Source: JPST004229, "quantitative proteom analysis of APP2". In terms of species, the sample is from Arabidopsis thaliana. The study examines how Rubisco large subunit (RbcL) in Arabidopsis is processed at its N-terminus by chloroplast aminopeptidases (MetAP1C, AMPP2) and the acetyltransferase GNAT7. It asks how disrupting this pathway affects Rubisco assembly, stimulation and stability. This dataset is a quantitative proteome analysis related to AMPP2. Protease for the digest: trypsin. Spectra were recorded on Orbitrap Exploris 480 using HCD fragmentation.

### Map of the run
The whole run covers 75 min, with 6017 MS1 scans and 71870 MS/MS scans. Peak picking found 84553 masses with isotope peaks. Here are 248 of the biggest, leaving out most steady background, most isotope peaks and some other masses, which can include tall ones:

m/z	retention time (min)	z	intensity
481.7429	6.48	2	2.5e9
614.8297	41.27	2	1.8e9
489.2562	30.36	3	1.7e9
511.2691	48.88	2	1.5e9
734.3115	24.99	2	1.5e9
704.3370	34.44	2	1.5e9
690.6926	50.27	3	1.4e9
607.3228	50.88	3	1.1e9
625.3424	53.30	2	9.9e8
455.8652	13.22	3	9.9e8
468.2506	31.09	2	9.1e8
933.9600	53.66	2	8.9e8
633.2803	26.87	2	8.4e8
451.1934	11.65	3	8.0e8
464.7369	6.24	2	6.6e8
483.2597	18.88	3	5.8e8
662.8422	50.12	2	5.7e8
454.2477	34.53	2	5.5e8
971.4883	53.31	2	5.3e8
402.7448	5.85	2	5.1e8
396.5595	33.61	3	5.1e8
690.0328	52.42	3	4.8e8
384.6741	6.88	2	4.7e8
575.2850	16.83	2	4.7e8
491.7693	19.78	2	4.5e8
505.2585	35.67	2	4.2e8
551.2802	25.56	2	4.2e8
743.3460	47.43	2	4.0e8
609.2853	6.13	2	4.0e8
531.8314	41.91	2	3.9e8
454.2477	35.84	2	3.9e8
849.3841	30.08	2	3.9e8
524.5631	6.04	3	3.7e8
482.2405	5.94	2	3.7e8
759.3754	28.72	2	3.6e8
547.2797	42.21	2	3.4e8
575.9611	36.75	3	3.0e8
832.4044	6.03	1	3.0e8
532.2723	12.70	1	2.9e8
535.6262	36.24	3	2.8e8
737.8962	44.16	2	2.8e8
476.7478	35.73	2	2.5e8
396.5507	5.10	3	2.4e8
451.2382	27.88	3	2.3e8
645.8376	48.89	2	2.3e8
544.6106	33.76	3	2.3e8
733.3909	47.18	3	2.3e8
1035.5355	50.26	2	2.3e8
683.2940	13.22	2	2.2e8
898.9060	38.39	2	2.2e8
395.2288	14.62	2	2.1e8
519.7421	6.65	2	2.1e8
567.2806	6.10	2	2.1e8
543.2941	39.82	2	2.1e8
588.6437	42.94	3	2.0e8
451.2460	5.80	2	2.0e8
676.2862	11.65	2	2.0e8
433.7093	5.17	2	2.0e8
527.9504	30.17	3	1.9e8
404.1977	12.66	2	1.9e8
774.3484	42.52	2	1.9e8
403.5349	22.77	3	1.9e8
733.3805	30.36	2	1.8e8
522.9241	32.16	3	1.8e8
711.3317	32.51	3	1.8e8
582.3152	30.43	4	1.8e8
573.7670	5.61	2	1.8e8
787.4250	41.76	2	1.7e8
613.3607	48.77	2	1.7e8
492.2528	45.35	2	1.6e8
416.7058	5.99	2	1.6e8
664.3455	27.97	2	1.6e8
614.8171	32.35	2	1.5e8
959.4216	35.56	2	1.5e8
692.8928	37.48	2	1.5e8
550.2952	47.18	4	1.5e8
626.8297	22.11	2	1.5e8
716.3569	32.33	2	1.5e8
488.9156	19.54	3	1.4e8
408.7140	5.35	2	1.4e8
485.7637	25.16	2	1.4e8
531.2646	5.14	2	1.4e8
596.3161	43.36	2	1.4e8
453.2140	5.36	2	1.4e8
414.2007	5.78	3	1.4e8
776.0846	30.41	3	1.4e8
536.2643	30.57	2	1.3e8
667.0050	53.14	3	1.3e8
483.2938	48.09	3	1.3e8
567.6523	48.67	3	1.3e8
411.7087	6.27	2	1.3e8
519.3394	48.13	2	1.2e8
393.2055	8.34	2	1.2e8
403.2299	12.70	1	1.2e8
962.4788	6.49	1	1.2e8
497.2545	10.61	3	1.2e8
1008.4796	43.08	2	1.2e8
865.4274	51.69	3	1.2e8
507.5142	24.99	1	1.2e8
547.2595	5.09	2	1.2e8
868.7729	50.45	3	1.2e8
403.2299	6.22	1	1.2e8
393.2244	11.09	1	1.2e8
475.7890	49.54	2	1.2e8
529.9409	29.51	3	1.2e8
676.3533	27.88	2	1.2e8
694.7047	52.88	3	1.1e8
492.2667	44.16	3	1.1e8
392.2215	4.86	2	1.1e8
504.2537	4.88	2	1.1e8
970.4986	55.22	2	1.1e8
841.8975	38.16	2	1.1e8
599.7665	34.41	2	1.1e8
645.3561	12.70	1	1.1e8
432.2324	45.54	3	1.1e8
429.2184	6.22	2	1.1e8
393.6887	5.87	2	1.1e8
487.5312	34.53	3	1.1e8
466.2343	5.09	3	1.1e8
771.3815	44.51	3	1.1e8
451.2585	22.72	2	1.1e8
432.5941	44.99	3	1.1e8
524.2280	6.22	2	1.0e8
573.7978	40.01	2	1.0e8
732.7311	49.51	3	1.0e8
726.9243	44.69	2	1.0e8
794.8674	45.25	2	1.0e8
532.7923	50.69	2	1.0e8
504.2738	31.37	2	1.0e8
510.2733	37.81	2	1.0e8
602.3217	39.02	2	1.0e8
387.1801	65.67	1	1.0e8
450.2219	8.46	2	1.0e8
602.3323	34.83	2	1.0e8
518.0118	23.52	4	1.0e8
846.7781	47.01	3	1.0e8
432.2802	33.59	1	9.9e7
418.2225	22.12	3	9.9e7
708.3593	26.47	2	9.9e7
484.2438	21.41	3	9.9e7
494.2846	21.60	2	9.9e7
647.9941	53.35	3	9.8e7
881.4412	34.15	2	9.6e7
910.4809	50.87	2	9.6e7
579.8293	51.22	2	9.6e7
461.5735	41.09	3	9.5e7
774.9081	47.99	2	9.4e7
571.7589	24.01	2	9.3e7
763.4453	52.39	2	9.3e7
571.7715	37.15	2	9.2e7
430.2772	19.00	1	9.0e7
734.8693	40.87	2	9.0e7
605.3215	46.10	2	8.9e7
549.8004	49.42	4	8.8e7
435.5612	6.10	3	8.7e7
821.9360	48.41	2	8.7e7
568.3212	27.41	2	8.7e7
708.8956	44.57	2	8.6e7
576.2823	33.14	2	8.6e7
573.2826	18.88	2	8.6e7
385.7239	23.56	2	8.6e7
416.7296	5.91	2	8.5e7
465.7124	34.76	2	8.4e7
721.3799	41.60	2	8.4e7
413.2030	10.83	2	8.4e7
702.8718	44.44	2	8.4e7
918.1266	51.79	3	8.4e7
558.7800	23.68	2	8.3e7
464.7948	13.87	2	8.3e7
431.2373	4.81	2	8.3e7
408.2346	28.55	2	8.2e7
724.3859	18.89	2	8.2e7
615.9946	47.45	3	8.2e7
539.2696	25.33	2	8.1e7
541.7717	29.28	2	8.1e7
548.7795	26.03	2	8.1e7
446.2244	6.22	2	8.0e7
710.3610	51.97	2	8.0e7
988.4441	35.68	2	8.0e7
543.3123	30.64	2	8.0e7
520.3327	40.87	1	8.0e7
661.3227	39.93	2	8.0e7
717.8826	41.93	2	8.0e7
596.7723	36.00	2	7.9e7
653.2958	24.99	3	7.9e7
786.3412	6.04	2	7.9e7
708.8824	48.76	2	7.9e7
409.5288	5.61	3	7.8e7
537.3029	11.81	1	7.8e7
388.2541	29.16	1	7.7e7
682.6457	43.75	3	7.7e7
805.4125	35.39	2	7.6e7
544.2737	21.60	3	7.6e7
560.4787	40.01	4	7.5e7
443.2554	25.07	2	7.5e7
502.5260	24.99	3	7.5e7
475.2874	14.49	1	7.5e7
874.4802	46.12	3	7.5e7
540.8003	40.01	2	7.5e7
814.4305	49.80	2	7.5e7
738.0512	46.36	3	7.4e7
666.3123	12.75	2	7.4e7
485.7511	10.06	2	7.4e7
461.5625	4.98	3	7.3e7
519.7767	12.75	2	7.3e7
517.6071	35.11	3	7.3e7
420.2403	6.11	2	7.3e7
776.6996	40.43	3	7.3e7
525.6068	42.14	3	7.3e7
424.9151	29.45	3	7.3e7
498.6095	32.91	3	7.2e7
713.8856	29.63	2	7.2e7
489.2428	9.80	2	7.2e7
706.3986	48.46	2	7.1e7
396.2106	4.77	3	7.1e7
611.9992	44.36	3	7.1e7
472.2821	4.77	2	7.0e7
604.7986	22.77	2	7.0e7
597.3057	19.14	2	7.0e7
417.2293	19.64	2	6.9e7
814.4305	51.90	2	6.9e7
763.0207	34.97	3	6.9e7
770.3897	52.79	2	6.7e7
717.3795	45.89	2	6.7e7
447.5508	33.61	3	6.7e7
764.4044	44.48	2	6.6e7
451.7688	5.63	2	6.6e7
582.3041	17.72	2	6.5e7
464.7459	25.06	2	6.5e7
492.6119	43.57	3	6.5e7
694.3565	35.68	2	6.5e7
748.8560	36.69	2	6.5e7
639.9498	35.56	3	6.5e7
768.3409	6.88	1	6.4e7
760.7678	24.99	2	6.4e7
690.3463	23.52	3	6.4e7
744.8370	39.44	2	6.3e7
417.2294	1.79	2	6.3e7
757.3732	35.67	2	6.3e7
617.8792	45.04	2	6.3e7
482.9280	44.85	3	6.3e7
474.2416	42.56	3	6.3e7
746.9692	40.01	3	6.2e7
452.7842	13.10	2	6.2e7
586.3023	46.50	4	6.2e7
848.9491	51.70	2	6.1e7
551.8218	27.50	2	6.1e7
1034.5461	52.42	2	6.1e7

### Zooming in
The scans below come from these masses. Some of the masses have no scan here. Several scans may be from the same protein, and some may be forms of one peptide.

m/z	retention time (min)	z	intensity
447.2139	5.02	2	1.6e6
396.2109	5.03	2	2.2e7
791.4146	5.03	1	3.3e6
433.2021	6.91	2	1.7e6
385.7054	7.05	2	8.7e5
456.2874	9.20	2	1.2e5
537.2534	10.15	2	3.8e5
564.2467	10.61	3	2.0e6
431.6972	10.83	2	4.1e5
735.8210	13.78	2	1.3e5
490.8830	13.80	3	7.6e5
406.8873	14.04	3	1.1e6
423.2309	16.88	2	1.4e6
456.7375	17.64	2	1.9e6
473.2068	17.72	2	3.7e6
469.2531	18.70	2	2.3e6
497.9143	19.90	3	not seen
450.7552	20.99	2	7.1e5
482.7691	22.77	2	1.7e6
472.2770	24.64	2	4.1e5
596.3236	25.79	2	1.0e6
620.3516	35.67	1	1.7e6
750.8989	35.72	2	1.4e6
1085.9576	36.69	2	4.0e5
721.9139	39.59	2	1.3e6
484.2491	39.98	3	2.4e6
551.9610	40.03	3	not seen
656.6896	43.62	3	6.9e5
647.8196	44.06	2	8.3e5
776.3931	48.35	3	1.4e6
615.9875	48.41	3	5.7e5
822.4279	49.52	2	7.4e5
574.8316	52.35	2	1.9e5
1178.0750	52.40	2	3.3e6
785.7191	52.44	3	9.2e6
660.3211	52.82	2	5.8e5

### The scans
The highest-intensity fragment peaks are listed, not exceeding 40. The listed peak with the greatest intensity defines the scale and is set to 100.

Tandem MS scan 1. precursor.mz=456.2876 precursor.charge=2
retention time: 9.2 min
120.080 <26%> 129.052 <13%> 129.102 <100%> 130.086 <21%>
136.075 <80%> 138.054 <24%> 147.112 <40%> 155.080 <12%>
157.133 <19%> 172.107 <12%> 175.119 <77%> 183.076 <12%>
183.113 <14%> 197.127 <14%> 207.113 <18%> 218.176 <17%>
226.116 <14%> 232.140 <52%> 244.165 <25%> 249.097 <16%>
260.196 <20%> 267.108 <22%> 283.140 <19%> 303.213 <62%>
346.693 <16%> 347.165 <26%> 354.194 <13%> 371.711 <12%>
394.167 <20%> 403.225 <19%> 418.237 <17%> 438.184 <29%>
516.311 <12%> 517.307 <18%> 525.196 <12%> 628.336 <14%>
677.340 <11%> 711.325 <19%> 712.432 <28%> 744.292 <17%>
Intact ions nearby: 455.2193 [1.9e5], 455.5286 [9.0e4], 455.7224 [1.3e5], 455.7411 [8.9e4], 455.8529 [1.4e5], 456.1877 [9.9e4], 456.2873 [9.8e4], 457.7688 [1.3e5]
Peak identities: 147.112: y1, 260.196: y2, 516.311: y5, 712.432: y7, 129.102: y1-H2O, 130.086: y1-NH3, 183.113: b2-NH3
Top hit: KAPVGAQIK
Reliability: 90%
Source protein: Transcription initiation factor IIE subunit beta (At4g20330, A0A178UVI2)

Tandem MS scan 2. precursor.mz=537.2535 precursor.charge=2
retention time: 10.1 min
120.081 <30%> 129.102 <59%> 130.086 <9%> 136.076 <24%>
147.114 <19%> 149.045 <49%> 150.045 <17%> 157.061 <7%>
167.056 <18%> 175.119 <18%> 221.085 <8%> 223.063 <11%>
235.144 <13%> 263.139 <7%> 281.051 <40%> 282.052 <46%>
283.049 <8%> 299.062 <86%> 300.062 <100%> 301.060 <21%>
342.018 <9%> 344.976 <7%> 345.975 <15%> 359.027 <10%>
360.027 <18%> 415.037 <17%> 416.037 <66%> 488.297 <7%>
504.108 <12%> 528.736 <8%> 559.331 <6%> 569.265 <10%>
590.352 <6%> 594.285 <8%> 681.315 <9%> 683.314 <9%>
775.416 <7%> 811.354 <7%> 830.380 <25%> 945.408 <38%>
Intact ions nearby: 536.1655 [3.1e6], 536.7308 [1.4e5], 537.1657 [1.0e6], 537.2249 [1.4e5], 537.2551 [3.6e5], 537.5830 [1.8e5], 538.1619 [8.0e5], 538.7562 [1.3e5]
Peak identities: 175.119: y1, 569.265: y5, 683.314: y6, 830.380: y7, 945.408: y8, 528.736: precursor-NH3++, 120.081: imm(F), 136.076: imm(Y)
Top hit: KDFNSYGSR
Reliability: 99%
Source protein: Aconitate hydratase 3, mitochondrial (ACO3, Q9SIB9)

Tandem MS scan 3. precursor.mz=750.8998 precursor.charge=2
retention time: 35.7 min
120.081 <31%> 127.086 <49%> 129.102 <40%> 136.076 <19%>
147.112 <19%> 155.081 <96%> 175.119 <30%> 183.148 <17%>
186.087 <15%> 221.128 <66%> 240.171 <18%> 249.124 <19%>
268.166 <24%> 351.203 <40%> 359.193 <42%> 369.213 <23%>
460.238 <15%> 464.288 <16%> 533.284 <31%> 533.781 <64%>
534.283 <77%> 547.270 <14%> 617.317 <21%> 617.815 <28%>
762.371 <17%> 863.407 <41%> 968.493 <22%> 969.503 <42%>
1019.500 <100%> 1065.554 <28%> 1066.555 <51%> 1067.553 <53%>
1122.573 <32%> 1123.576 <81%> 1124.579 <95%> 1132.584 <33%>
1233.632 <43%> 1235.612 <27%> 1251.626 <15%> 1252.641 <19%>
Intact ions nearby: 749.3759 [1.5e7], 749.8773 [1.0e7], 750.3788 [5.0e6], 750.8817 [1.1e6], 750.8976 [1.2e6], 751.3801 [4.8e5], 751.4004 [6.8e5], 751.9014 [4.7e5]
Peak identities: 147.112: y1, 359.193: y3, 460.238: y4, 547.270: y5, 762.371: y8, 863.407: y9, 1019.500: y11, 1132.584: y12, 1233.632: y13, 617.317: y13++, 155.081: b2, 268.166: b3, 369.213: b4, 129.102: y1-H2O, 351.203: b4-H2O, 464.288: b5-H2O, 1124.579: b13-H2O, 127.086: a2, 240.171: a3, 617.815: y13++ iso1
Top hit: GPITIGVTSGASTPDK
Reliability: 99%
Source protein: 4-hydroxy-3-methylbut-2-enyl diphosphate reductase, chloroplastic (ISPH, Q94B35)

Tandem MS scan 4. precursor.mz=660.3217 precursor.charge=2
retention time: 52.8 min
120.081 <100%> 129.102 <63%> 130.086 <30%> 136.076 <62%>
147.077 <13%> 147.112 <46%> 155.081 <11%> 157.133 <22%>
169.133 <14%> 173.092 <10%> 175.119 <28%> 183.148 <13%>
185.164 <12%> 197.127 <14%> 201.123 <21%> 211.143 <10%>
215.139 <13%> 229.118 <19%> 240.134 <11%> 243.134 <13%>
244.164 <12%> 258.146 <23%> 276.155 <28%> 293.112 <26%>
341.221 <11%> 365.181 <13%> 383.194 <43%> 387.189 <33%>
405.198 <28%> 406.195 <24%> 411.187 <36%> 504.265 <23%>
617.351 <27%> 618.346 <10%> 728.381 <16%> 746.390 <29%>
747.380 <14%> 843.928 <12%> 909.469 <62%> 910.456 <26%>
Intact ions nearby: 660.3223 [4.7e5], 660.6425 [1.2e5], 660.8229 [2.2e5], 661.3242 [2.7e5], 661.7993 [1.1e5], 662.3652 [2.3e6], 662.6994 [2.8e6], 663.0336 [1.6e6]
Peak identities: 147.112: y1, 276.155: y2, 405.198: y3, 504.265: y4, 617.351: y5, 746.390: y6, 411.187: b4, 129.102: y1-H2O, 130.086: y1-NH3, 258.146: y2-H2O, 387.189: y3-H2O, 728.381: y6-H2O, 365.181: y6-NH3++, 383.194: a4, 201.123: internal VE-CO, 215.139: internal EL-CO, 229.118: internal VE, 243.134: internal EL, 293.112: internal YE, 406.195: internal IYE, 136.076: imm(Y)
Top hit: (pyro)-QDAIYELVEEK
Reliability: 99%
Source protein: 4-hydroxy-3-methylbut-2-enyl diphosphate reductase, chloroplastic (ISPH, Q94B35)

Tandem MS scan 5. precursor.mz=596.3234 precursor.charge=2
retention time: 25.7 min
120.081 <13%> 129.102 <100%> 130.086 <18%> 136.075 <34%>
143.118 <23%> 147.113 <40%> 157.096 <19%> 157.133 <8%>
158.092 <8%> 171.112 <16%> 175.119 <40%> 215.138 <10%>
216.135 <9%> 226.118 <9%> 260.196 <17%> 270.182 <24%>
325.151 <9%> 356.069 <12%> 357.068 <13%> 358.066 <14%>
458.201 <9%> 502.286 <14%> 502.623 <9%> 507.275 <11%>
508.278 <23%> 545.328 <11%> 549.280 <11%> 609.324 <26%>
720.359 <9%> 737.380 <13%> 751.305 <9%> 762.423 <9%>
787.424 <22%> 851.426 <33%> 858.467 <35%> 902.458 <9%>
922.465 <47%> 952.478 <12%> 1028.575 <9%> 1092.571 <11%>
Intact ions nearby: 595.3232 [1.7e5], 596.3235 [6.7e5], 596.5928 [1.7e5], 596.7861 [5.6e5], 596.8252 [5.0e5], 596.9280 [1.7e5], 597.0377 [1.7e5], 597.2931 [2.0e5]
Peak identities: 147.113: y1, 260.196: y2, 508.278: y4, 609.324: y5, 737.380: y6, 851.426: y7, 922.465: y8, 1092.571: y10, 157.096: b2, 270.182: b3, 130.086: y1-NH3, 545.328: y5-CH4SO, 720.359: y6-NH3, 787.424: y7-CH4SO, 858.467: y8-CH4SO, 1028.575: y10-CH4SO, 129.102: a2, 143.118: internal GI-CO, 171.112: internal GI
Top hit: VGIANQTTM(ox)LK
Reliability: 99%
Source protein: 4-hydroxy-3-methylbut-2-enyl diphosphate reductase, chloroplastic (ISPH, Q94B35)

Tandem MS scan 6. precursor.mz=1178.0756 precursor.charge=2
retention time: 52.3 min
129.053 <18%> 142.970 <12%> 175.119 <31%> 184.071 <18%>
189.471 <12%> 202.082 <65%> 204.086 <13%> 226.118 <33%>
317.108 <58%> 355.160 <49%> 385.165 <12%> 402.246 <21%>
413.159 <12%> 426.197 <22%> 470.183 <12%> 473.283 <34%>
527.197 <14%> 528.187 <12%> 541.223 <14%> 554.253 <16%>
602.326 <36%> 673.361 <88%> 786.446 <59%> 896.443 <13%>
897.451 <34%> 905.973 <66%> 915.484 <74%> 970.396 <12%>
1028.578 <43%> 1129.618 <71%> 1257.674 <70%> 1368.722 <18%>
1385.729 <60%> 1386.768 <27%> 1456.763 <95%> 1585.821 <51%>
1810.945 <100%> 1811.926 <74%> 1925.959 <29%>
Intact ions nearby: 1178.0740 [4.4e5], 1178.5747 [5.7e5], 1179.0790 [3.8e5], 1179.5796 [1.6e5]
Peak identities: 175.119: y1, 402.246: y3, 473.283: y4, 602.326: y5, 673.361: y6, 786.446: y7, 915.484: y8, 1028.578: y9, 1129.618: y10, 1257.674: y11, 1385.729: y12, 1456.763: y13, 1585.821: y14, 1810.945: y16, 905.973: y16++, 1925.959: y17, 202.082: b2, 317.108: b3, 970.396: b9, 1368.722: y12-NH3, 897.451: y16-NH3++, 184.071: b2-H2O, 413.159: b4-NH3, 528.187: b5-NH3, 226.118: internal PQ, 355.160: internal PQE, 426.197: internal PQEA, 554.253: internal PQEAQ
Top hit: NSDIDPQEAQQTLEIAEANLR
Reliability: 99%
Source protein: ATP synthase epsilon chain, chloroplastic (atpE, P09468)

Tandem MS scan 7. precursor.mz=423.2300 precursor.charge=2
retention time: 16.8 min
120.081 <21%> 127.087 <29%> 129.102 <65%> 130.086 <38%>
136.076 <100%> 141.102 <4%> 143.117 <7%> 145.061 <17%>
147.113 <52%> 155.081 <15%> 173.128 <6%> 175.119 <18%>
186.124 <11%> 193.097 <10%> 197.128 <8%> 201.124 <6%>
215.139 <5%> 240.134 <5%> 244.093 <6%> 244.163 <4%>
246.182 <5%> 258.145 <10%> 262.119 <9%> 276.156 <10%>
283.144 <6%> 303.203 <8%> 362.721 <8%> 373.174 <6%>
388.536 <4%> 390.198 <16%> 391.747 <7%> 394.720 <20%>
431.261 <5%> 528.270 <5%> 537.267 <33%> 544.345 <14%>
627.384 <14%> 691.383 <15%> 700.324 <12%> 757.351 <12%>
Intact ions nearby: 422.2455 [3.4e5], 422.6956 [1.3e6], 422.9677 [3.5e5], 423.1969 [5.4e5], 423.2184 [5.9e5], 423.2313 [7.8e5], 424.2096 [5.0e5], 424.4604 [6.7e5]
Peak identities: 147.113: y1, 246.182: y2, 303.203: y3, 431.261: y4, 544.345: y5, 691.383: y6, 394.720: y7++, 155.081: b2, 129.102: y1-H2O, 130.086: y1-NH3, 627.384: y6-CH4SO, 362.721: y7-CH4SO++, 127.087: a2
Top hit: GPM(ox)LQGVK
Reliability: 99%
Source protein: Aconitate hydratase 3, mitochondrial (ACO3, Q9SIB9)

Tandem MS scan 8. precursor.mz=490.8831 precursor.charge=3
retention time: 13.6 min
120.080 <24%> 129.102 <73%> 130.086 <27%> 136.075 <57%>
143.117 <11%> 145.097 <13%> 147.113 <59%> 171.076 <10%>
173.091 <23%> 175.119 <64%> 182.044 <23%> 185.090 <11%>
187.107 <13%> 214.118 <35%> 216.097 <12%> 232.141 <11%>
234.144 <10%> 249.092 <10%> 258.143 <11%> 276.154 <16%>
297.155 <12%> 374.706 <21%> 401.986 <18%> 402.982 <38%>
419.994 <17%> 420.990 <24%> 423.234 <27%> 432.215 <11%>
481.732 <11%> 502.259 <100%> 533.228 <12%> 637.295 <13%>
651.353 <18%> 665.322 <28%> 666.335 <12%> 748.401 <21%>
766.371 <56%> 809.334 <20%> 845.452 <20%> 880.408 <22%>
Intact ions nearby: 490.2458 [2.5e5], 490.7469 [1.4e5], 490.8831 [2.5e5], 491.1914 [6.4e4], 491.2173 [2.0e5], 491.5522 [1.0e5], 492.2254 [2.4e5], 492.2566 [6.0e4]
Peak identities: 147.113: y1, 651.353: y6, 748.401: y7, 374.706: y7++, 845.452: y8, 423.234: y8++, 129.102: y1-H2O, 130.086: y1-NH3
Top hit: DM(ox)TM(ox)DPPGPHNVK
Reliability: 90%
Source protein: Aconitate hydratase 3, mitochondrial (ACO3, Q9SIB9)

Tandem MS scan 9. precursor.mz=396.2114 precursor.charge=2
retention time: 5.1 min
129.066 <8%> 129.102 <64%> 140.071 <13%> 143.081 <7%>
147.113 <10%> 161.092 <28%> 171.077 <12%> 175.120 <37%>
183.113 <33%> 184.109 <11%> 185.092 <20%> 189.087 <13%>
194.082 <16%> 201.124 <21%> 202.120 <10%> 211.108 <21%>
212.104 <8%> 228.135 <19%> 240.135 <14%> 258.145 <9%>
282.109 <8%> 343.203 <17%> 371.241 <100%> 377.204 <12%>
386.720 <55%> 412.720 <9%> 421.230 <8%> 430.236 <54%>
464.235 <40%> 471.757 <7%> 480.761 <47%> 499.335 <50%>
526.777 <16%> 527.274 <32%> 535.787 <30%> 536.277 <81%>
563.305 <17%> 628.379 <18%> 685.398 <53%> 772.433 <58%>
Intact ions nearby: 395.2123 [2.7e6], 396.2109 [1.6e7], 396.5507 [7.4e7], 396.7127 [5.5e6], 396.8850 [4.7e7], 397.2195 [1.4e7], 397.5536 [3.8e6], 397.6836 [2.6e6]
Peak identities: 147.113: y1, 377.204: y3, 464.235: y4, 563.305: y5, 129.102: y1-H2O, 258.145: y2-H2O, 211.108: b2-H2O, 201.124: a2
Top hit: EVVSTEK
Reliability: 90%
Source protein: Reactive Intermediate Deaminase A, chloroplastic (RIDA, Q94JQ4)

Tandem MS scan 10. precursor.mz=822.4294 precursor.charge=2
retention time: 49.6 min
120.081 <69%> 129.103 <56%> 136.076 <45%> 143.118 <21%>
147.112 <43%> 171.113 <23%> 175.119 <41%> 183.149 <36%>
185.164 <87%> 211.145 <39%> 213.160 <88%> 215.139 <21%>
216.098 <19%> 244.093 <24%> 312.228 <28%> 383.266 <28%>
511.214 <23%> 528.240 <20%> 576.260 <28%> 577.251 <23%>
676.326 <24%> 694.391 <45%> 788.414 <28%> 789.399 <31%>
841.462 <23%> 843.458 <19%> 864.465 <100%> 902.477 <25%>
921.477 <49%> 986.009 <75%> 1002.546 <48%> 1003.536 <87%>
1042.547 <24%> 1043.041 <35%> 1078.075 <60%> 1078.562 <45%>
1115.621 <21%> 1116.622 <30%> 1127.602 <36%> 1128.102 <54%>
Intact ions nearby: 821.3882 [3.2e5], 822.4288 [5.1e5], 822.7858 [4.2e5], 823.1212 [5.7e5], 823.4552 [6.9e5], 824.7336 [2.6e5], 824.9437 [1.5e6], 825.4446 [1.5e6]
Peak identities: 147.112: y1, 577.251: y5, 676.326: y6, 789.399: y7, 902.477: y8, 1003.536: y9, 1116.622: y10, 171.113: b2, 528.240: b5, 129.103: y1-H2O, 511.214: b5-NH3, 143.118: a2
Top hit: IGNNEITILVN(deam)DAEK
Reliability: 90%
Source protein: ATP synthase epsilon chain, chloroplastic (atpE, P09468)

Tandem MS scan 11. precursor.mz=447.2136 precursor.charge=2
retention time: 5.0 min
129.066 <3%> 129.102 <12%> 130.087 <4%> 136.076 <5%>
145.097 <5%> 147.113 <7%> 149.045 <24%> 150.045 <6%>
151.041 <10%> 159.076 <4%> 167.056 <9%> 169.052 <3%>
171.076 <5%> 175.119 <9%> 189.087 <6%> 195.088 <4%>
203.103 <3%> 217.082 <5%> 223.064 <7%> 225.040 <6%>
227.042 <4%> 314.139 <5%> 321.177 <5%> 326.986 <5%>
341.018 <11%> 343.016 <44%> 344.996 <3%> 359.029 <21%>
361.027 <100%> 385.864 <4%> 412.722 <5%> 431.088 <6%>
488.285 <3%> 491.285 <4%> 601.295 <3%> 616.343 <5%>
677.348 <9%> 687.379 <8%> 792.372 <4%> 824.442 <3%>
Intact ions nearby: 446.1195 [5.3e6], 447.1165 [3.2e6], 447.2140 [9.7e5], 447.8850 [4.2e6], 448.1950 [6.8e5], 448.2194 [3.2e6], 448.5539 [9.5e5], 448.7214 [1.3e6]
Peak identities: 147.113: y1, 321.177: y3, 491.285: y5, 677.348: y7, 792.372: y8, 217.082: b2, 129.102: y1-H2O, 130.087: y1-NH3, 189.087: a2
Top hit: TDGEGLSSK
Reliability: 90%
Source protein: UDP-glycosyltransferase 74C1 (UGT74C1, Q9SKC1)
Apparently also in the isolation window: DAHGHHAQEALR, 3+, precursor 447.89. Ions: 175.119: y1, 488.285: y4, 616.343: y5, 687.379: y6, 824.442: y7

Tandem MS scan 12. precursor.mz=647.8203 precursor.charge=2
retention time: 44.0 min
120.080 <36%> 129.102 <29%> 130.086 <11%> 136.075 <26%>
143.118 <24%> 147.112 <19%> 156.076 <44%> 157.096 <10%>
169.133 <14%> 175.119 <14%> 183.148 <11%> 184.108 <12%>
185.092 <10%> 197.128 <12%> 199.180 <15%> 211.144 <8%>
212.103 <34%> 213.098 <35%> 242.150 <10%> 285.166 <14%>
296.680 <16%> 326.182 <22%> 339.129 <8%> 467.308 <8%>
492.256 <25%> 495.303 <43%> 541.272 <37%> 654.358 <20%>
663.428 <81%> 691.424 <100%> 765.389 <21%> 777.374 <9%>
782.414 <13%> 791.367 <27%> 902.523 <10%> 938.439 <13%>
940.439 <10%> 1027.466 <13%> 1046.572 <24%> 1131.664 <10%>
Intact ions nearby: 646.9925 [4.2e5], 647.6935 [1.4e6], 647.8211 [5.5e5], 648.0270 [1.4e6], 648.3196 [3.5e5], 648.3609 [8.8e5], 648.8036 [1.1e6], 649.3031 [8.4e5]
Peak identities: 147.112: y1, 777.374: y6, 940.439: y7, 1027.466: y8, 129.102: y1-H2O, 130.086: y1-NH3, 143.118: a2, 136.075: imm(Y)
Top hit: GIPSYWIDSEK
Reliability: 90%
Source protein: 4-hydroxy-3-methylbut-2-enyl diphosphate reductase, chloroplastic (ISPH, Q94B35)

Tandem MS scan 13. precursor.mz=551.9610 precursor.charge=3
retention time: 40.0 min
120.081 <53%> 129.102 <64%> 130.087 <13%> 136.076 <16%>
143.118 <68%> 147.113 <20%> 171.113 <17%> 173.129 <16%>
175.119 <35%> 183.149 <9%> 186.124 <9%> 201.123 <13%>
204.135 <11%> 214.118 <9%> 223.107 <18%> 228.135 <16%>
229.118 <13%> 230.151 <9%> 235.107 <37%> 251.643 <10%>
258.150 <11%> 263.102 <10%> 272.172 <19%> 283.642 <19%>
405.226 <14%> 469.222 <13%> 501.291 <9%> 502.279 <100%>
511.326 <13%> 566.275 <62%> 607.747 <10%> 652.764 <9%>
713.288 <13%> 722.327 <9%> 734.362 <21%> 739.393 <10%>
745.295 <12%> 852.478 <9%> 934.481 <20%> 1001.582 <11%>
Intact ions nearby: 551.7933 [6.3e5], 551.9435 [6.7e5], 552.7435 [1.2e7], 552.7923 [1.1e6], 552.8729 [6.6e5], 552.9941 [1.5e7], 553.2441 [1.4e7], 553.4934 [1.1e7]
Peak identities: 147.113: y1, 734.362: y6, 171.113: b2, 228.135: b3, 129.102: y1-H2O, 130.087: y1-NH3, 143.118: a2
Top hit: AVGLLESHLEESELK
Reliability: 75%
Other possibilities: something unlisted (prob. 25%)
Source protein: Uncharacterized protein At3g43530 (At3g43530, Q9M237), if the peptide is right

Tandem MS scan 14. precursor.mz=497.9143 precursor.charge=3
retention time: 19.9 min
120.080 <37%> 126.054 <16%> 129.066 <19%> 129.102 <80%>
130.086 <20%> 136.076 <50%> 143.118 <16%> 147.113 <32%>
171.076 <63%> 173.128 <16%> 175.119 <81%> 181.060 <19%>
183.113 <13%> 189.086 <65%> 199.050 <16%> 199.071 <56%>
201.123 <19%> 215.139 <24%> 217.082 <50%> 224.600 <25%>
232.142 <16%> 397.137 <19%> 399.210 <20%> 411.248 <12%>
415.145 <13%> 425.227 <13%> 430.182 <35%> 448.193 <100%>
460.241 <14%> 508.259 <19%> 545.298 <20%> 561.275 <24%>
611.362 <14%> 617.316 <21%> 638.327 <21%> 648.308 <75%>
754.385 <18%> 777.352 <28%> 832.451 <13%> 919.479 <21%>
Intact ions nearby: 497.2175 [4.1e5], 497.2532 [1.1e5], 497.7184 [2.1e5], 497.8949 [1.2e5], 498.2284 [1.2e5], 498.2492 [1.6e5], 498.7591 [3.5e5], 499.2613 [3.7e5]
Peak identities: 175.119: y1, 617.316: y5, 832.451: y7, 919.479: y8, 460.241: y8++, 545.298: y10++, 638.327: y12++, 217.082: b2, 199.071: b2-H2O, 189.086: a2
Top hit: TDGEGLSSKEEIAR
Reliability: 90%
Source protein: UDP-glycosyltransferase 74C1 (UGT74C1, Q9SKC1)

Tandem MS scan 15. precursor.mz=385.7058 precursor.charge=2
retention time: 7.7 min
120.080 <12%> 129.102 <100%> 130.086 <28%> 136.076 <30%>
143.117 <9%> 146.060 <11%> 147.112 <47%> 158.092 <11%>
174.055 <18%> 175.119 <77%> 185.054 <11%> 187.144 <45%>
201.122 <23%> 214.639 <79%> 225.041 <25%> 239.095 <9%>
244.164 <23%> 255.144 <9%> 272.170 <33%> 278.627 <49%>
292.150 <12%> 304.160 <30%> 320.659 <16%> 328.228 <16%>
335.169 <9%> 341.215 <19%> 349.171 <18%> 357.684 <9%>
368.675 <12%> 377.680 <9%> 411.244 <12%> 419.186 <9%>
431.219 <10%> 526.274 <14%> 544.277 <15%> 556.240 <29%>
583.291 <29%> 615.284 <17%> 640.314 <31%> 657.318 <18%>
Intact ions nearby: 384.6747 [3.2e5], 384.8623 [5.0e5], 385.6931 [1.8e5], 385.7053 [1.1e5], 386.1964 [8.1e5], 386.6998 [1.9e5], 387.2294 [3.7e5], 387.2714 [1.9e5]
Peak identities: 147.112: y1, 244.164: y2, 341.215: y3, 657.318: y6, 201.122: b2, 129.102: y1-H2O, 130.086: y1-NH3
Top hit: LSDNPPK
Reliability: 95%
Source protein: UDP-glycosyltransferase 74C1 (UGT74C1, Q9SKC1)

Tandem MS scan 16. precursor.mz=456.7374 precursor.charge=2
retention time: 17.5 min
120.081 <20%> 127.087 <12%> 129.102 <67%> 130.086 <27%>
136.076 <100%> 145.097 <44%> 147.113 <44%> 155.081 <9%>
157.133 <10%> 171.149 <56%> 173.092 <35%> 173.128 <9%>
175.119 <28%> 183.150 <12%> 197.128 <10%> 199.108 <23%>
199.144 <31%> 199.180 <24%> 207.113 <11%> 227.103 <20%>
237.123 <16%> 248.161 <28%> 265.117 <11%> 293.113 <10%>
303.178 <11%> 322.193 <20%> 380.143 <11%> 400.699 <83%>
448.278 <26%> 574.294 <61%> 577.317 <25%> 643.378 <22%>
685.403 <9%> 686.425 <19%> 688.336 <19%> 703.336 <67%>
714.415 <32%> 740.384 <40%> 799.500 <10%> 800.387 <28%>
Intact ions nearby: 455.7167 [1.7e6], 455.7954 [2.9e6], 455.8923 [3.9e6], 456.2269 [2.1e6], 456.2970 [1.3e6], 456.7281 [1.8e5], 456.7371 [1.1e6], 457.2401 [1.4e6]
Peak identities: 147.113: y1, 248.161: y2, 448.278: y4, 577.317: y5, 740.384: y6, 173.092: b2, 129.102: y1-H2O, 130.086: y1-NH3, 155.081: b2-H2O, 145.097: a2, 380.143: internal YES, 136.076: imm(Y)
Top hit: ATYESITK
Reliability: 99%
Source protein: Aconitate hydratase 3, mitochondrial (ACO3, Q9SIB9)

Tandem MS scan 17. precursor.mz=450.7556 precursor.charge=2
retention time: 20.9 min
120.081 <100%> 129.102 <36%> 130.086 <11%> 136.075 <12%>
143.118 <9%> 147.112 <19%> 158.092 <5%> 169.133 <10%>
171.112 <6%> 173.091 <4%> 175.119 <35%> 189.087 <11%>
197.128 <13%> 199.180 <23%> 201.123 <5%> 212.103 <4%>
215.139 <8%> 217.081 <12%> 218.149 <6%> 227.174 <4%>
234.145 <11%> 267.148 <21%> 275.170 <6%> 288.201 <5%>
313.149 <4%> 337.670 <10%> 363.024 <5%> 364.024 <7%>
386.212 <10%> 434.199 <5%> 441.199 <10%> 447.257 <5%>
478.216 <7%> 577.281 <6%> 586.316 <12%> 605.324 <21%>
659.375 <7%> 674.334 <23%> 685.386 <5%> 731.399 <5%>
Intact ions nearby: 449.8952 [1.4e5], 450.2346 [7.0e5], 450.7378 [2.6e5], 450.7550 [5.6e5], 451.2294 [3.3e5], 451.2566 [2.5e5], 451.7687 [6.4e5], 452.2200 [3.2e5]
Peak identities: 147.112: y1, 234.145: y2, 478.216: y4, 577.281: y5, 674.334: y6, 337.670: y6++, 227.174: b2, 129.102: y1-H2O, 130.086: y1-NH3, 199.180: a2, 441.199: internal PVED
Top hit: IIPVEDSK
Reliability: 99%
Source protein: 4-hydroxy-3-methylbut-2-enyl diphosphate reductase, chloroplastic (ISPH, Q94B35)

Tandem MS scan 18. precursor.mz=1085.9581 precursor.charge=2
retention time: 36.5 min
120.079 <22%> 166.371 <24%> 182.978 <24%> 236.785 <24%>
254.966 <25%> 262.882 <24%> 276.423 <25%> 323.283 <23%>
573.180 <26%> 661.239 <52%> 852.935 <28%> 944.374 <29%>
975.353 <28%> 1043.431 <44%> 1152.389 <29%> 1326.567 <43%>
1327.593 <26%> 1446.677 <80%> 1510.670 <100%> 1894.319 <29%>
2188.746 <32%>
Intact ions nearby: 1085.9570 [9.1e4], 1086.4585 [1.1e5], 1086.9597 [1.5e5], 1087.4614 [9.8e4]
Peak identities: 944.374: y8, 1043.431: y9, 1326.567: y12, 1510.670: y14, 661.239: b7, 1446.677: y14-CH4SO, 573.180: b6-NH3, 120.079: imm(F)
Top hit: SSGDENAPSPSVVM(ox)DSDFDAK
Reliability: 60%
Other possibilities: something unlisted (prob. 40%)
Source protein: 4-hydroxy-3-methylbut-2-enyl diphosphate reductase, chloroplastic (ISPH, Q94B35), if the peptide is right

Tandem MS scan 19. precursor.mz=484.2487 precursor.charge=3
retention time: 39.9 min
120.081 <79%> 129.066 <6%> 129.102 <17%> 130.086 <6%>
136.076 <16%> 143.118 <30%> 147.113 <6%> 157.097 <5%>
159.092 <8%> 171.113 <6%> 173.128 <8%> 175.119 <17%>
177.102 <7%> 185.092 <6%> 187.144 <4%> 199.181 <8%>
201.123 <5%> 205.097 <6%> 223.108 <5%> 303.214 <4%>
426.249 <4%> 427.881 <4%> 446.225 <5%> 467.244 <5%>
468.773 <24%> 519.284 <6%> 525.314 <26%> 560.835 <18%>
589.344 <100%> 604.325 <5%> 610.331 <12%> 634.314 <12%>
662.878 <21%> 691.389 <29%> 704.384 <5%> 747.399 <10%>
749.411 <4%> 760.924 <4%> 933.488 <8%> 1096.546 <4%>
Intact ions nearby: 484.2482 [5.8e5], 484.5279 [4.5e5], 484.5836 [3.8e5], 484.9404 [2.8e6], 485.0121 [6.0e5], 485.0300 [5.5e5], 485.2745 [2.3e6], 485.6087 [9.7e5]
Relative to scan 12, this peptide measures about 156.10 Da heavier. Shifted by that mass: that scan's y1 to 303.214 (y2 here), y6 to 933.488 (y7 here), y7 to 1096.546 (y8 here).
Peak identities: 175.119: y1, 303.214: y2, 519.284: y4, 634.314: y5, 747.399: y6, 933.488: y7, 467.244: y7++, 1096.546: y8, 171.113: b2, 143.118: a2, 136.076: imm(Y), 159.092: imm(W)
Top hit: GIPSYWIDSEKR
Reliability: 99%
Source protein: 4-hydroxy-3-methylbut-2-enyl diphosphate reductase, chloroplastic (ISPH, Q94B35)

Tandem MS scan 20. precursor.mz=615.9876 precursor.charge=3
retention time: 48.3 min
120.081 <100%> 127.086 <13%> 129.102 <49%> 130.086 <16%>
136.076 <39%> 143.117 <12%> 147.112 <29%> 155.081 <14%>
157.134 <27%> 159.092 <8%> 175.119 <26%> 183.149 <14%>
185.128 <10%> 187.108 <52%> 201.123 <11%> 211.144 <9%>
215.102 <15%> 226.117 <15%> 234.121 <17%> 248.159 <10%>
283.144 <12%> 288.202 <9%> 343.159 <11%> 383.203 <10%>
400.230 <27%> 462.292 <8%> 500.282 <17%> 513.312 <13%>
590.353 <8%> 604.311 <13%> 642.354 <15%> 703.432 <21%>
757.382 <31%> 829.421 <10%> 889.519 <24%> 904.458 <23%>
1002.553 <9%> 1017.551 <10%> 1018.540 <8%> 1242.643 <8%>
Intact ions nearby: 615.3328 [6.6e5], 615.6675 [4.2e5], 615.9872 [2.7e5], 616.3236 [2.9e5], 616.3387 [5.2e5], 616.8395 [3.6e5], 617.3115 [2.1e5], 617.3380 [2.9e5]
Peak identities: 175.119: y1, 400.230: y3, 513.312: y4, 642.354: y5, 757.382: y6, 904.458: y7, 1017.551: y8, 1242.643: y10, 604.311: b5, 829.421: b7, 383.203: y3-NH3, 234.121: a2, 120.081: imm(F)
Top hit: NFDKVPQLFDEIPQR
Reliability: 99%
Source protein: Small ribosomal subunit protein mL103 (rPPR7) (At4g36680, Q9M065)
Apparently also in the isolation window: DVQWLQTITK, 2+, precursor 616.34. Ions: 147.112: y1, 215.102: b2, 248.159: y2, 343.159: b3, 462.292: y4, 590.353: y5, 703.432: y6, 889.519: y7

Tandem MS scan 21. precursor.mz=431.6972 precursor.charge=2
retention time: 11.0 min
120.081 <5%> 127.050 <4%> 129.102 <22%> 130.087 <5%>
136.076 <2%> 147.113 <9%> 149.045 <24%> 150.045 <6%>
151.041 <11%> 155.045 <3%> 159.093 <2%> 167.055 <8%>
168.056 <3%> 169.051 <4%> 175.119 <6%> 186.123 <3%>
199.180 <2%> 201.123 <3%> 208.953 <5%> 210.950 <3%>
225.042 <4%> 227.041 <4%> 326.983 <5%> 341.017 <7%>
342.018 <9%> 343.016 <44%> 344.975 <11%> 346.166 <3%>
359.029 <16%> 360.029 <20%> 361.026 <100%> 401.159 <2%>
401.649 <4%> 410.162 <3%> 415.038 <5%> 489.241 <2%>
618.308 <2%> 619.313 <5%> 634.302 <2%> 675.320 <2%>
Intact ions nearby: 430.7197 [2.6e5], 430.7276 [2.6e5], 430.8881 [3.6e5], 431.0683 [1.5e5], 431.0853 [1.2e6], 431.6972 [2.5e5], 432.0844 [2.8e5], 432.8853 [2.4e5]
Peak identities: 147.113: y1, 346.166: y5++, 129.102: y1-H2O, 130.087: y1-NH3, 155.045: b2-NH3, 159.093: imm(W)
Top hit: GNPM(ox)WNK
Reliability: 90%
Source protein: Aconitate hydratase 3, mitochondrial (ACO3, Q9SIB9)

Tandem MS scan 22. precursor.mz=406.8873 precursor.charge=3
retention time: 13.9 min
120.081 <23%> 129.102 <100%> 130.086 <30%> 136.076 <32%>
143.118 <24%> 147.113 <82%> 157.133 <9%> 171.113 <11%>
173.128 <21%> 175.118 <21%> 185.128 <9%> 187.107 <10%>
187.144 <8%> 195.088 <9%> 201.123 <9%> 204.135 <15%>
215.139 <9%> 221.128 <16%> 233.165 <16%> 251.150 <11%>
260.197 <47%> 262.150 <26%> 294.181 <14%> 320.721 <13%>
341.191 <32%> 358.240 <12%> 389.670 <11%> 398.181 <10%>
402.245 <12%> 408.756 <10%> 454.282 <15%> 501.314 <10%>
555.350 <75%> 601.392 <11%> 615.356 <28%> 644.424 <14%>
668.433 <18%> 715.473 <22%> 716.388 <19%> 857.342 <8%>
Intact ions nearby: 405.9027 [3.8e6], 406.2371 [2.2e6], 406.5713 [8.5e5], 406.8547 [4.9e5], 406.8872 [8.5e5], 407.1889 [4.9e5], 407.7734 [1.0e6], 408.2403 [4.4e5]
Peak identities: 147.113: y1, 204.135: y2, 341.191: y3, 454.282: y4, 129.102: y1-H2O, 130.086: y1-NH3, 187.107: y2-NH3, 136.076: imm(Y)
Top hit: KGEYTSVIHGK
Reliability: 90%
Source protein: 4-hydroxy-3-methylbut-2-enyl diphosphate reductase, chloroplastic (ISPH, Q94B35)

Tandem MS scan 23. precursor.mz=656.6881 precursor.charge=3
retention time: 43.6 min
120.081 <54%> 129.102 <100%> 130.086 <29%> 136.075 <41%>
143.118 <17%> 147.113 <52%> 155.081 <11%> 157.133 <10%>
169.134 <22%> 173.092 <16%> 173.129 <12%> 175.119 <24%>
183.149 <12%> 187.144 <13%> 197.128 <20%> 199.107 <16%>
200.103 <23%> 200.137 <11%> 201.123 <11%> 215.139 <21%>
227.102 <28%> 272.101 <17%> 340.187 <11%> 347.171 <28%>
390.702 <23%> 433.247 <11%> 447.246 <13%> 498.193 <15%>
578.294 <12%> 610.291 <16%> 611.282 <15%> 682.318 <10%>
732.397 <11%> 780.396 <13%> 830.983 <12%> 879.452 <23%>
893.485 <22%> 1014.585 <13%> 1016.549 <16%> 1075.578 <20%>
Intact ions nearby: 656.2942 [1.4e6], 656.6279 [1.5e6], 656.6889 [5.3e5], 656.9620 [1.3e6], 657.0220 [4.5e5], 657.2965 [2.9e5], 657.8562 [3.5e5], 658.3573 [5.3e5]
Peak identities: 147.113: y1, 732.397: y7, 879.452: y8, 1075.578: y10, 610.291: b6, 780.396: b8, 390.702: b8++, 893.485: b9, 447.246: b9++, 129.102: y1-H2O, 130.086: y1-NH3, 200.137: y2-H2O, 201.123: y2-NH3, 120.081: imm(F)
Top hit: KGGTEHLGLPVFNTVAEAK
Reliability: 90%
Source protein: Succinate--CoA ligase [ADP-forming] subunit alpha-2, mitochondrial (At5g23250, Q8LAD2)

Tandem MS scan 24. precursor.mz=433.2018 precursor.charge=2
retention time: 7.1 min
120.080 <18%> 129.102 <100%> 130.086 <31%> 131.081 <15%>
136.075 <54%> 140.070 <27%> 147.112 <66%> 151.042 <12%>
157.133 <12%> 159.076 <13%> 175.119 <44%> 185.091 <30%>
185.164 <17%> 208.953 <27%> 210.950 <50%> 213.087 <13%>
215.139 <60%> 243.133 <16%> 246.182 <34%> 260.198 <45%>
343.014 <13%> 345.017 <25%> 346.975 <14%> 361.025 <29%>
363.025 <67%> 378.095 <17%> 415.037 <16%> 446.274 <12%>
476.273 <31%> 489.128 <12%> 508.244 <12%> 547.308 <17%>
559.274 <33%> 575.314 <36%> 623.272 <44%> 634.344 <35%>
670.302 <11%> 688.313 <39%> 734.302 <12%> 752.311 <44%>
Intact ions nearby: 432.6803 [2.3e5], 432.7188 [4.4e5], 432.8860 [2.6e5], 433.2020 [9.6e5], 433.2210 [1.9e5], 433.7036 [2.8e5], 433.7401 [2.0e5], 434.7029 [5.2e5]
Peak identities: 147.112: y1, 246.182: y2, 508.244: y4, 623.272: y5, 752.311: y6, 243.133: b2, 129.102: y1-H2O, 130.086: y1-NH3, 559.274: y5-CH4SO, 688.313: y6-CH4SO, 734.302: y6-H2O, 215.139: a2, 378.095: internal DM(ox)D
Top hit: LEDM(ox)DVK
Reliability: 99%
Source protein: 4-hydroxy-3-methylbut-2-enyl diphosphate reductase, chloroplastic (ISPH, Q94B35)

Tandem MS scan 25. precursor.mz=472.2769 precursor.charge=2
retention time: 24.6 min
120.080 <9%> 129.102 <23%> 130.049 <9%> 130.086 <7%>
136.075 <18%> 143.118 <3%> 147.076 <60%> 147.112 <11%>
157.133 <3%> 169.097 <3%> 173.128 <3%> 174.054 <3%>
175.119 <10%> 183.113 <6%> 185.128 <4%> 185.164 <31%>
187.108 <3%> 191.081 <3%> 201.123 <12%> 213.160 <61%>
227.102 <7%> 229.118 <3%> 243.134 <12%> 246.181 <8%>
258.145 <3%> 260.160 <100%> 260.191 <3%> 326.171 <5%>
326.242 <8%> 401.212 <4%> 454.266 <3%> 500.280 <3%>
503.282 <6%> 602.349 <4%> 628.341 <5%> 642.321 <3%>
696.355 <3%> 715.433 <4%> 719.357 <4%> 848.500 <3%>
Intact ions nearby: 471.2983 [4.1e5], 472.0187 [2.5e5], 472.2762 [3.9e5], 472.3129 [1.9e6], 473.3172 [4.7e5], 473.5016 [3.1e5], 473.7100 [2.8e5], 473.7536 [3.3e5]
Peak identities: 147.112: y1, 503.282: y4, 602.349: y5, 715.433: y6, 229.118: b2, 129.102: y1-H2O, 130.086: y1-NH3, 258.145: y2-H2O, 201.123: a2
Top hit: EVLVVQEK
Reliability: 90%
Source protein: Nudix hydrolase 2 (NUDT2, Q94B74) (or a close relative)

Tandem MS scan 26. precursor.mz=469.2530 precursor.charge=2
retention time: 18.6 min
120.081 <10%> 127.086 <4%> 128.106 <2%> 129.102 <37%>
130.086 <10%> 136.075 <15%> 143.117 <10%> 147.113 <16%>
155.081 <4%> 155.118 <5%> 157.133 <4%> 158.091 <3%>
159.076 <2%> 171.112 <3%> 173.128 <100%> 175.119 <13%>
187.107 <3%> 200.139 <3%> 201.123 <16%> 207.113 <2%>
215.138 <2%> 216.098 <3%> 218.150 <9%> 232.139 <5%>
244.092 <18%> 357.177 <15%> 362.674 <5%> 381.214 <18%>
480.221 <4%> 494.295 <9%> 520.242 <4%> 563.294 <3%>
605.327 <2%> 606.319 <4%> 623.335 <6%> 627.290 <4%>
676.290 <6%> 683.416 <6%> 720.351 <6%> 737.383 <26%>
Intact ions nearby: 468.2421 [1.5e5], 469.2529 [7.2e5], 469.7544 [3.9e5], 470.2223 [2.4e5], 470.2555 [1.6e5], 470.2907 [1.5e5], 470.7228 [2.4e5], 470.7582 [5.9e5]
Peak identities: 147.113: y1, 218.150: y2, 381.214: y3, 494.295: y4, 623.335: y5, 737.383: y6, 201.123: b2, 720.351: b6, 129.102: y1-H2O, 130.086: y1-NH3, 200.139: y2-H2O, 605.327: y5-H2O, 606.319: y5-NH3, 173.128: a2, 216.098: internal NE-CO, 244.092: internal NE, 357.177: internal NEI, 520.242: internal NEIY, 136.075: imm(Y)
Top hit: TVNEIYAK
Reliability: 99%
Source protein: Reactive Intermediate Deaminase A, chloroplastic (RIDA, Q94JQ4)

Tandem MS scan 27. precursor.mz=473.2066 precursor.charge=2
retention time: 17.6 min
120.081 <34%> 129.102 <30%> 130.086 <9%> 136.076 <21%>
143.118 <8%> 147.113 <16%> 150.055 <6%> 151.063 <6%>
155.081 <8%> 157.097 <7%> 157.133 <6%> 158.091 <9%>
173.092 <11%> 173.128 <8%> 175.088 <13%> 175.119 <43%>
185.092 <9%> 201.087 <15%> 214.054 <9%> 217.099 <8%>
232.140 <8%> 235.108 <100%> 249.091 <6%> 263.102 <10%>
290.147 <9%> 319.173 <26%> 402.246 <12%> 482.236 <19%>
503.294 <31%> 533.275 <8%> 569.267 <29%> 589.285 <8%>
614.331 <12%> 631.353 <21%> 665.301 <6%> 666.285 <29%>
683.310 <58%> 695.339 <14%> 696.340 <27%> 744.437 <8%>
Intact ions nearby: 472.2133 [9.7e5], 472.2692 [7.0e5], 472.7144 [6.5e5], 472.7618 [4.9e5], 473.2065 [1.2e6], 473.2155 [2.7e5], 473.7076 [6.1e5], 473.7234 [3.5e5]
Compared with scan 2, this peptide measures about 128.09 Da lighter. Shared peaks include that scan's y1, y5 and y6.
Peak identities: 175.119: y1, 319.173: y3, 482.236: y4, 569.267: y5, 683.310: y6, 263.102: b2, 158.091: y1-NH3, 665.301: y6-H2O, 666.285: y6-NH3, 235.108: a2, 120.081: imm(F), 136.076: imm(Y)
Top hit: DFNSYGSR
Reliability: 99%
Source protein: Aconitate hydratase 3, mitochondrial (ACO3, Q9SIB9) (or a close relative)

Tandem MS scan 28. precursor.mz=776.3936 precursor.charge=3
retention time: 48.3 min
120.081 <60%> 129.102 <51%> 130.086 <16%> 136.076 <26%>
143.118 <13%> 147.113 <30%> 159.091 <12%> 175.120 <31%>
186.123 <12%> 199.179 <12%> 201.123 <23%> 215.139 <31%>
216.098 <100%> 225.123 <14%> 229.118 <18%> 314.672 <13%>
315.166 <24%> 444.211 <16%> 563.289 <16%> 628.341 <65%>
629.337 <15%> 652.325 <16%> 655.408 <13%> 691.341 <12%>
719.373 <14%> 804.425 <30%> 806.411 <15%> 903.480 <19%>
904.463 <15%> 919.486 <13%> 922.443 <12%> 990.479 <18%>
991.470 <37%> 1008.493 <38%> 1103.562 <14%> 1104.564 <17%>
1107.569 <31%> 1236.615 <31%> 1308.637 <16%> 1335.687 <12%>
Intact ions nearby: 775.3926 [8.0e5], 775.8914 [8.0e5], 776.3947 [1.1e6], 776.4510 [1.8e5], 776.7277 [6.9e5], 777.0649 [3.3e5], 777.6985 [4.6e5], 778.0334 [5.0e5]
Peak identities: 175.120: y1, 628.341: y6, 314.672: y6++, 922.443: y8, 904.463: y18++, 691.341: b6, 804.425: b7, 903.480: b8, 315.166: internal LSGG, 120.081: imm(F), 136.076: imm(Y)
Top hit: KDLYGNIVLSGGSTM(ox)FPGIADR
Reliability: 90%
Source protein: Actin-7 (ACT7, P53492)

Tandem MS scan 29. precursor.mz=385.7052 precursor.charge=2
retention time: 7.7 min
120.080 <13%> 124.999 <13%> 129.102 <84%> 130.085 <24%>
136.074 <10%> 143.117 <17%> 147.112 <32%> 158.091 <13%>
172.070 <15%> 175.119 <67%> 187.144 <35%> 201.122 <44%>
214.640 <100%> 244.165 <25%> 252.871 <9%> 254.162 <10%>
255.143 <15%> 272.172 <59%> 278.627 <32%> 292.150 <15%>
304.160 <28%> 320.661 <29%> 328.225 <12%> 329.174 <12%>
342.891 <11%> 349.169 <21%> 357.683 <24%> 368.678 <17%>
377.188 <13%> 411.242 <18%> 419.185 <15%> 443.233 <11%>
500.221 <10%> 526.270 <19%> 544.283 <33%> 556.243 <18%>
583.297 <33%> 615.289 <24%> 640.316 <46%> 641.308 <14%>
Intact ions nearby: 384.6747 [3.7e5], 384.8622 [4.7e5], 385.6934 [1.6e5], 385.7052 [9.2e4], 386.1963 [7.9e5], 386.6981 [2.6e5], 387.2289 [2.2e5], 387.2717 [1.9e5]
The same precursor as scan 15 and at about the same time. Recurring here: scan 15's b2, y1 and y2.
Peak identities: 147.112: y1, 244.165: y2, 201.122: b2, 129.102: y1-H2O, 130.085: y1-NH3, 377.188: precursor-NH3++
Top hit: LSDNPPK
Reliability: 90%
Source protein: UDP-glycosyltransferase 74C1 (UGT74C1, Q9SKC1)

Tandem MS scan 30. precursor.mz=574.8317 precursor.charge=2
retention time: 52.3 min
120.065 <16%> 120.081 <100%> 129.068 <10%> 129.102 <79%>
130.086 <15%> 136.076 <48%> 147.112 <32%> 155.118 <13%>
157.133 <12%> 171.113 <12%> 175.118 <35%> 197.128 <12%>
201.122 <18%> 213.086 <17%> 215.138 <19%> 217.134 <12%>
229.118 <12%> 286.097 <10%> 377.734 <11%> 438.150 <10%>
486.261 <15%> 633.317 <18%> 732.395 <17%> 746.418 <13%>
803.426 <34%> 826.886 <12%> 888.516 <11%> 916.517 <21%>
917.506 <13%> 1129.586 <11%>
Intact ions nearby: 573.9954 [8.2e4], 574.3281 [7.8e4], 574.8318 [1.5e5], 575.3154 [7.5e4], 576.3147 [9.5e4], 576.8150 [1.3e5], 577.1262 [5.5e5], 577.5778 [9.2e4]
Peak identities: 120.065: y1, 486.261: b4, 633.317: b5, 732.395: b6, 803.426: b7, 916.517: b8, 215.138: y2-H2O, 888.516: a8, 120.081: imm(F)
Top hit: KIDEFVALLT
Reliability: 99%
Source protein: UDP-glycosyltransferase 74C1 (UGT74C1, Q9SKC1)

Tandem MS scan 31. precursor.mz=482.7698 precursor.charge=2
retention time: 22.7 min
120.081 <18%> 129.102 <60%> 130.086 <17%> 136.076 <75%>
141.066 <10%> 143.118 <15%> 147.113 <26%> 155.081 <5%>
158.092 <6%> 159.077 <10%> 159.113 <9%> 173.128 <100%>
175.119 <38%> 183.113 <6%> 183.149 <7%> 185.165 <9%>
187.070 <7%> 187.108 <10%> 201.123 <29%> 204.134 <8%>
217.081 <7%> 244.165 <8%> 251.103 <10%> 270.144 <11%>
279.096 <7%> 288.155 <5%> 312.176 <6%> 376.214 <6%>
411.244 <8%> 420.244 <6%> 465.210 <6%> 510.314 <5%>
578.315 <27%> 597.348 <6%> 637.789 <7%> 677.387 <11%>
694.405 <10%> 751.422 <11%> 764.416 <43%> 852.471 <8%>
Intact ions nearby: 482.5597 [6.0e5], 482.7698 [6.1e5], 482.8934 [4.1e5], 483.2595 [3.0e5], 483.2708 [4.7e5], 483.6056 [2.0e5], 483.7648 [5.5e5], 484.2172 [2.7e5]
Peak identities: 147.113: y1, 420.244: y4, 578.315: y6, 677.387: y7, 764.416: y8, 201.123: b2, 288.155: b3, 129.102: y1-H2O, 130.086: y1-NH3, 183.113: b2-H2O, 270.144: b3-H2O, 173.128: a2, 141.066: internal SA-H2O, 159.077: internal SA, 159.113: internal SV-CO, 187.108: internal SV
Top hit: SLSVSASSVK
Reliability: 99%
Source protein: Reactive Intermediate Deaminase A, chloroplastic (RIDA, Q94JQ4)

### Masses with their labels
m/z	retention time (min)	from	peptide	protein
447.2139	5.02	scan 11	TDGEGLSSK	UGT74C1
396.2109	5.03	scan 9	EVVSTEK	RIDA
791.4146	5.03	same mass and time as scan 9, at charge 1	EVVSTEK	RIDA
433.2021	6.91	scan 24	LEDM(ox)DVK	ISPH
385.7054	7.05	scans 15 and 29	LSDNPPK	UGT74C1
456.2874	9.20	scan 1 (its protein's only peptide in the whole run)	KAPVGAQIK	Transcription initiation factor IIE subunit beta (A0A178UVI2) (rests on one peptide)
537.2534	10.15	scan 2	KDFNSYGSR	ACO3
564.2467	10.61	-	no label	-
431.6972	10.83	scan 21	GNPM(ox)WNK	ACO3
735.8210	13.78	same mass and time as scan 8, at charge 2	DM(ox)TM(ox)DPPGPHNVK	ACO3
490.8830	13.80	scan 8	DM(ox)TM(ox)DPPGPHNVK	ACO3
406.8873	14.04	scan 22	KGEYTSVIHGK	ISPH
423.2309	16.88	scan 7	GPM(ox)LQGVK	ACO3
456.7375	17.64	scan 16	ATYESITK	ACO3
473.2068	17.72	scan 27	DFNSYGSR	ACO3 (or a close relative)
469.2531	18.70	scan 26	TVNEIYAK	RIDA
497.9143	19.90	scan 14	TDGEGLSSKEEIAR	UGT74C1
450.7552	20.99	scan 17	IIPVEDSK	ISPH
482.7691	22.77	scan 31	SLSVSASSVK	RIDA
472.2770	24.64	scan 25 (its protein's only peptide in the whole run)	EVLVVQEK	NUDT2 (or a close relative) (rests on one peptide)
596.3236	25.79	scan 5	VGIANQTTM(ox)LK	ISPH
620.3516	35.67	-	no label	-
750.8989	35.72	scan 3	GPITIGVTSGASTPDK	ISPH
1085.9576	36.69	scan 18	SSGDENAPSPSVVM(ox)DSDFDAK (uncertain)	ISPH, if the peptide is right
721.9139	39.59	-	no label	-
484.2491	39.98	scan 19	GIPSYWIDSEKR	ISPH
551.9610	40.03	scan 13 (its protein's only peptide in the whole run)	AVGLLESHLEESELK (uncertain)	At3g43530, if the peptide is right (rests on one peptide)
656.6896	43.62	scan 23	KGGTEHLGLPVFNTVAEAK	At5g23250
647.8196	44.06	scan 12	GIPSYWIDSEK	ISPH
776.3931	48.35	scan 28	KDLYGNIVLSGGSTM(ox)FPGIADR	ACT7
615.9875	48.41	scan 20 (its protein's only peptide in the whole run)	NFDKVPQLFDEIPQR	At4g36680 (rests on one peptide)
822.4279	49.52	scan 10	IGNNEITILVN(deam)DAEK	atpE
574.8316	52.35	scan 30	KIDEFVALLT	UGT74C1
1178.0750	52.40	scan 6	NSDIDPQEAQQTLEIAEANLR	atpE
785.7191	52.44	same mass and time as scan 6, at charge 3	NSDIDPQEAQQTLEIAEANLR	atpE
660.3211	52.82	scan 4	(pyro)-QDAIYELVEEK	ISPH

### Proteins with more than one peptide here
- Scans 2, 7, 8, 16, 21 and 27: 6 peptides of Aconitate hydratase 3, mitochondrial (ACO3, Q9SIB9). These scans cover residues 707-721, 747-759, 800-808 and 883-890 of its 990 residues. 1 of the peptides could also come from a close relative.
- Scans 3, 4, 5, 12, 17, 19, 22 and 24: 8 peptides of 4-hydroxy-3-methylbut-2-enyl diphosphate reductase, chloroplastic (ISPH, Q94B35). These scans cover residues 160-174, 228-238, 306-316, 357-367, 393-404 and 430-445 of its 466 residues. Scan 18 may belong here too.
- Scans 6 and 10: 2 peptides of ATP synthase epsilon chain, chloroplastic (atpE, P09468). These scans cover residues 69-104 of its 132 residues.
- Scans 9, 26 and 31: 3 peptides of Reactive Intermediate Deaminase A, chloroplastic (RIDA, Q94JQ4). These scans cover residues 54-63, 65-71 and 149-156 of its 187 residues.
- Scans 11, 14, 15, 29 and 30: 4 peptides of UDP-glycosyltransferase 74C1 (UGT74C1, Q9SKC1). These scans cover residues 99-105, 397-410 and 448-457 of its 457 residues.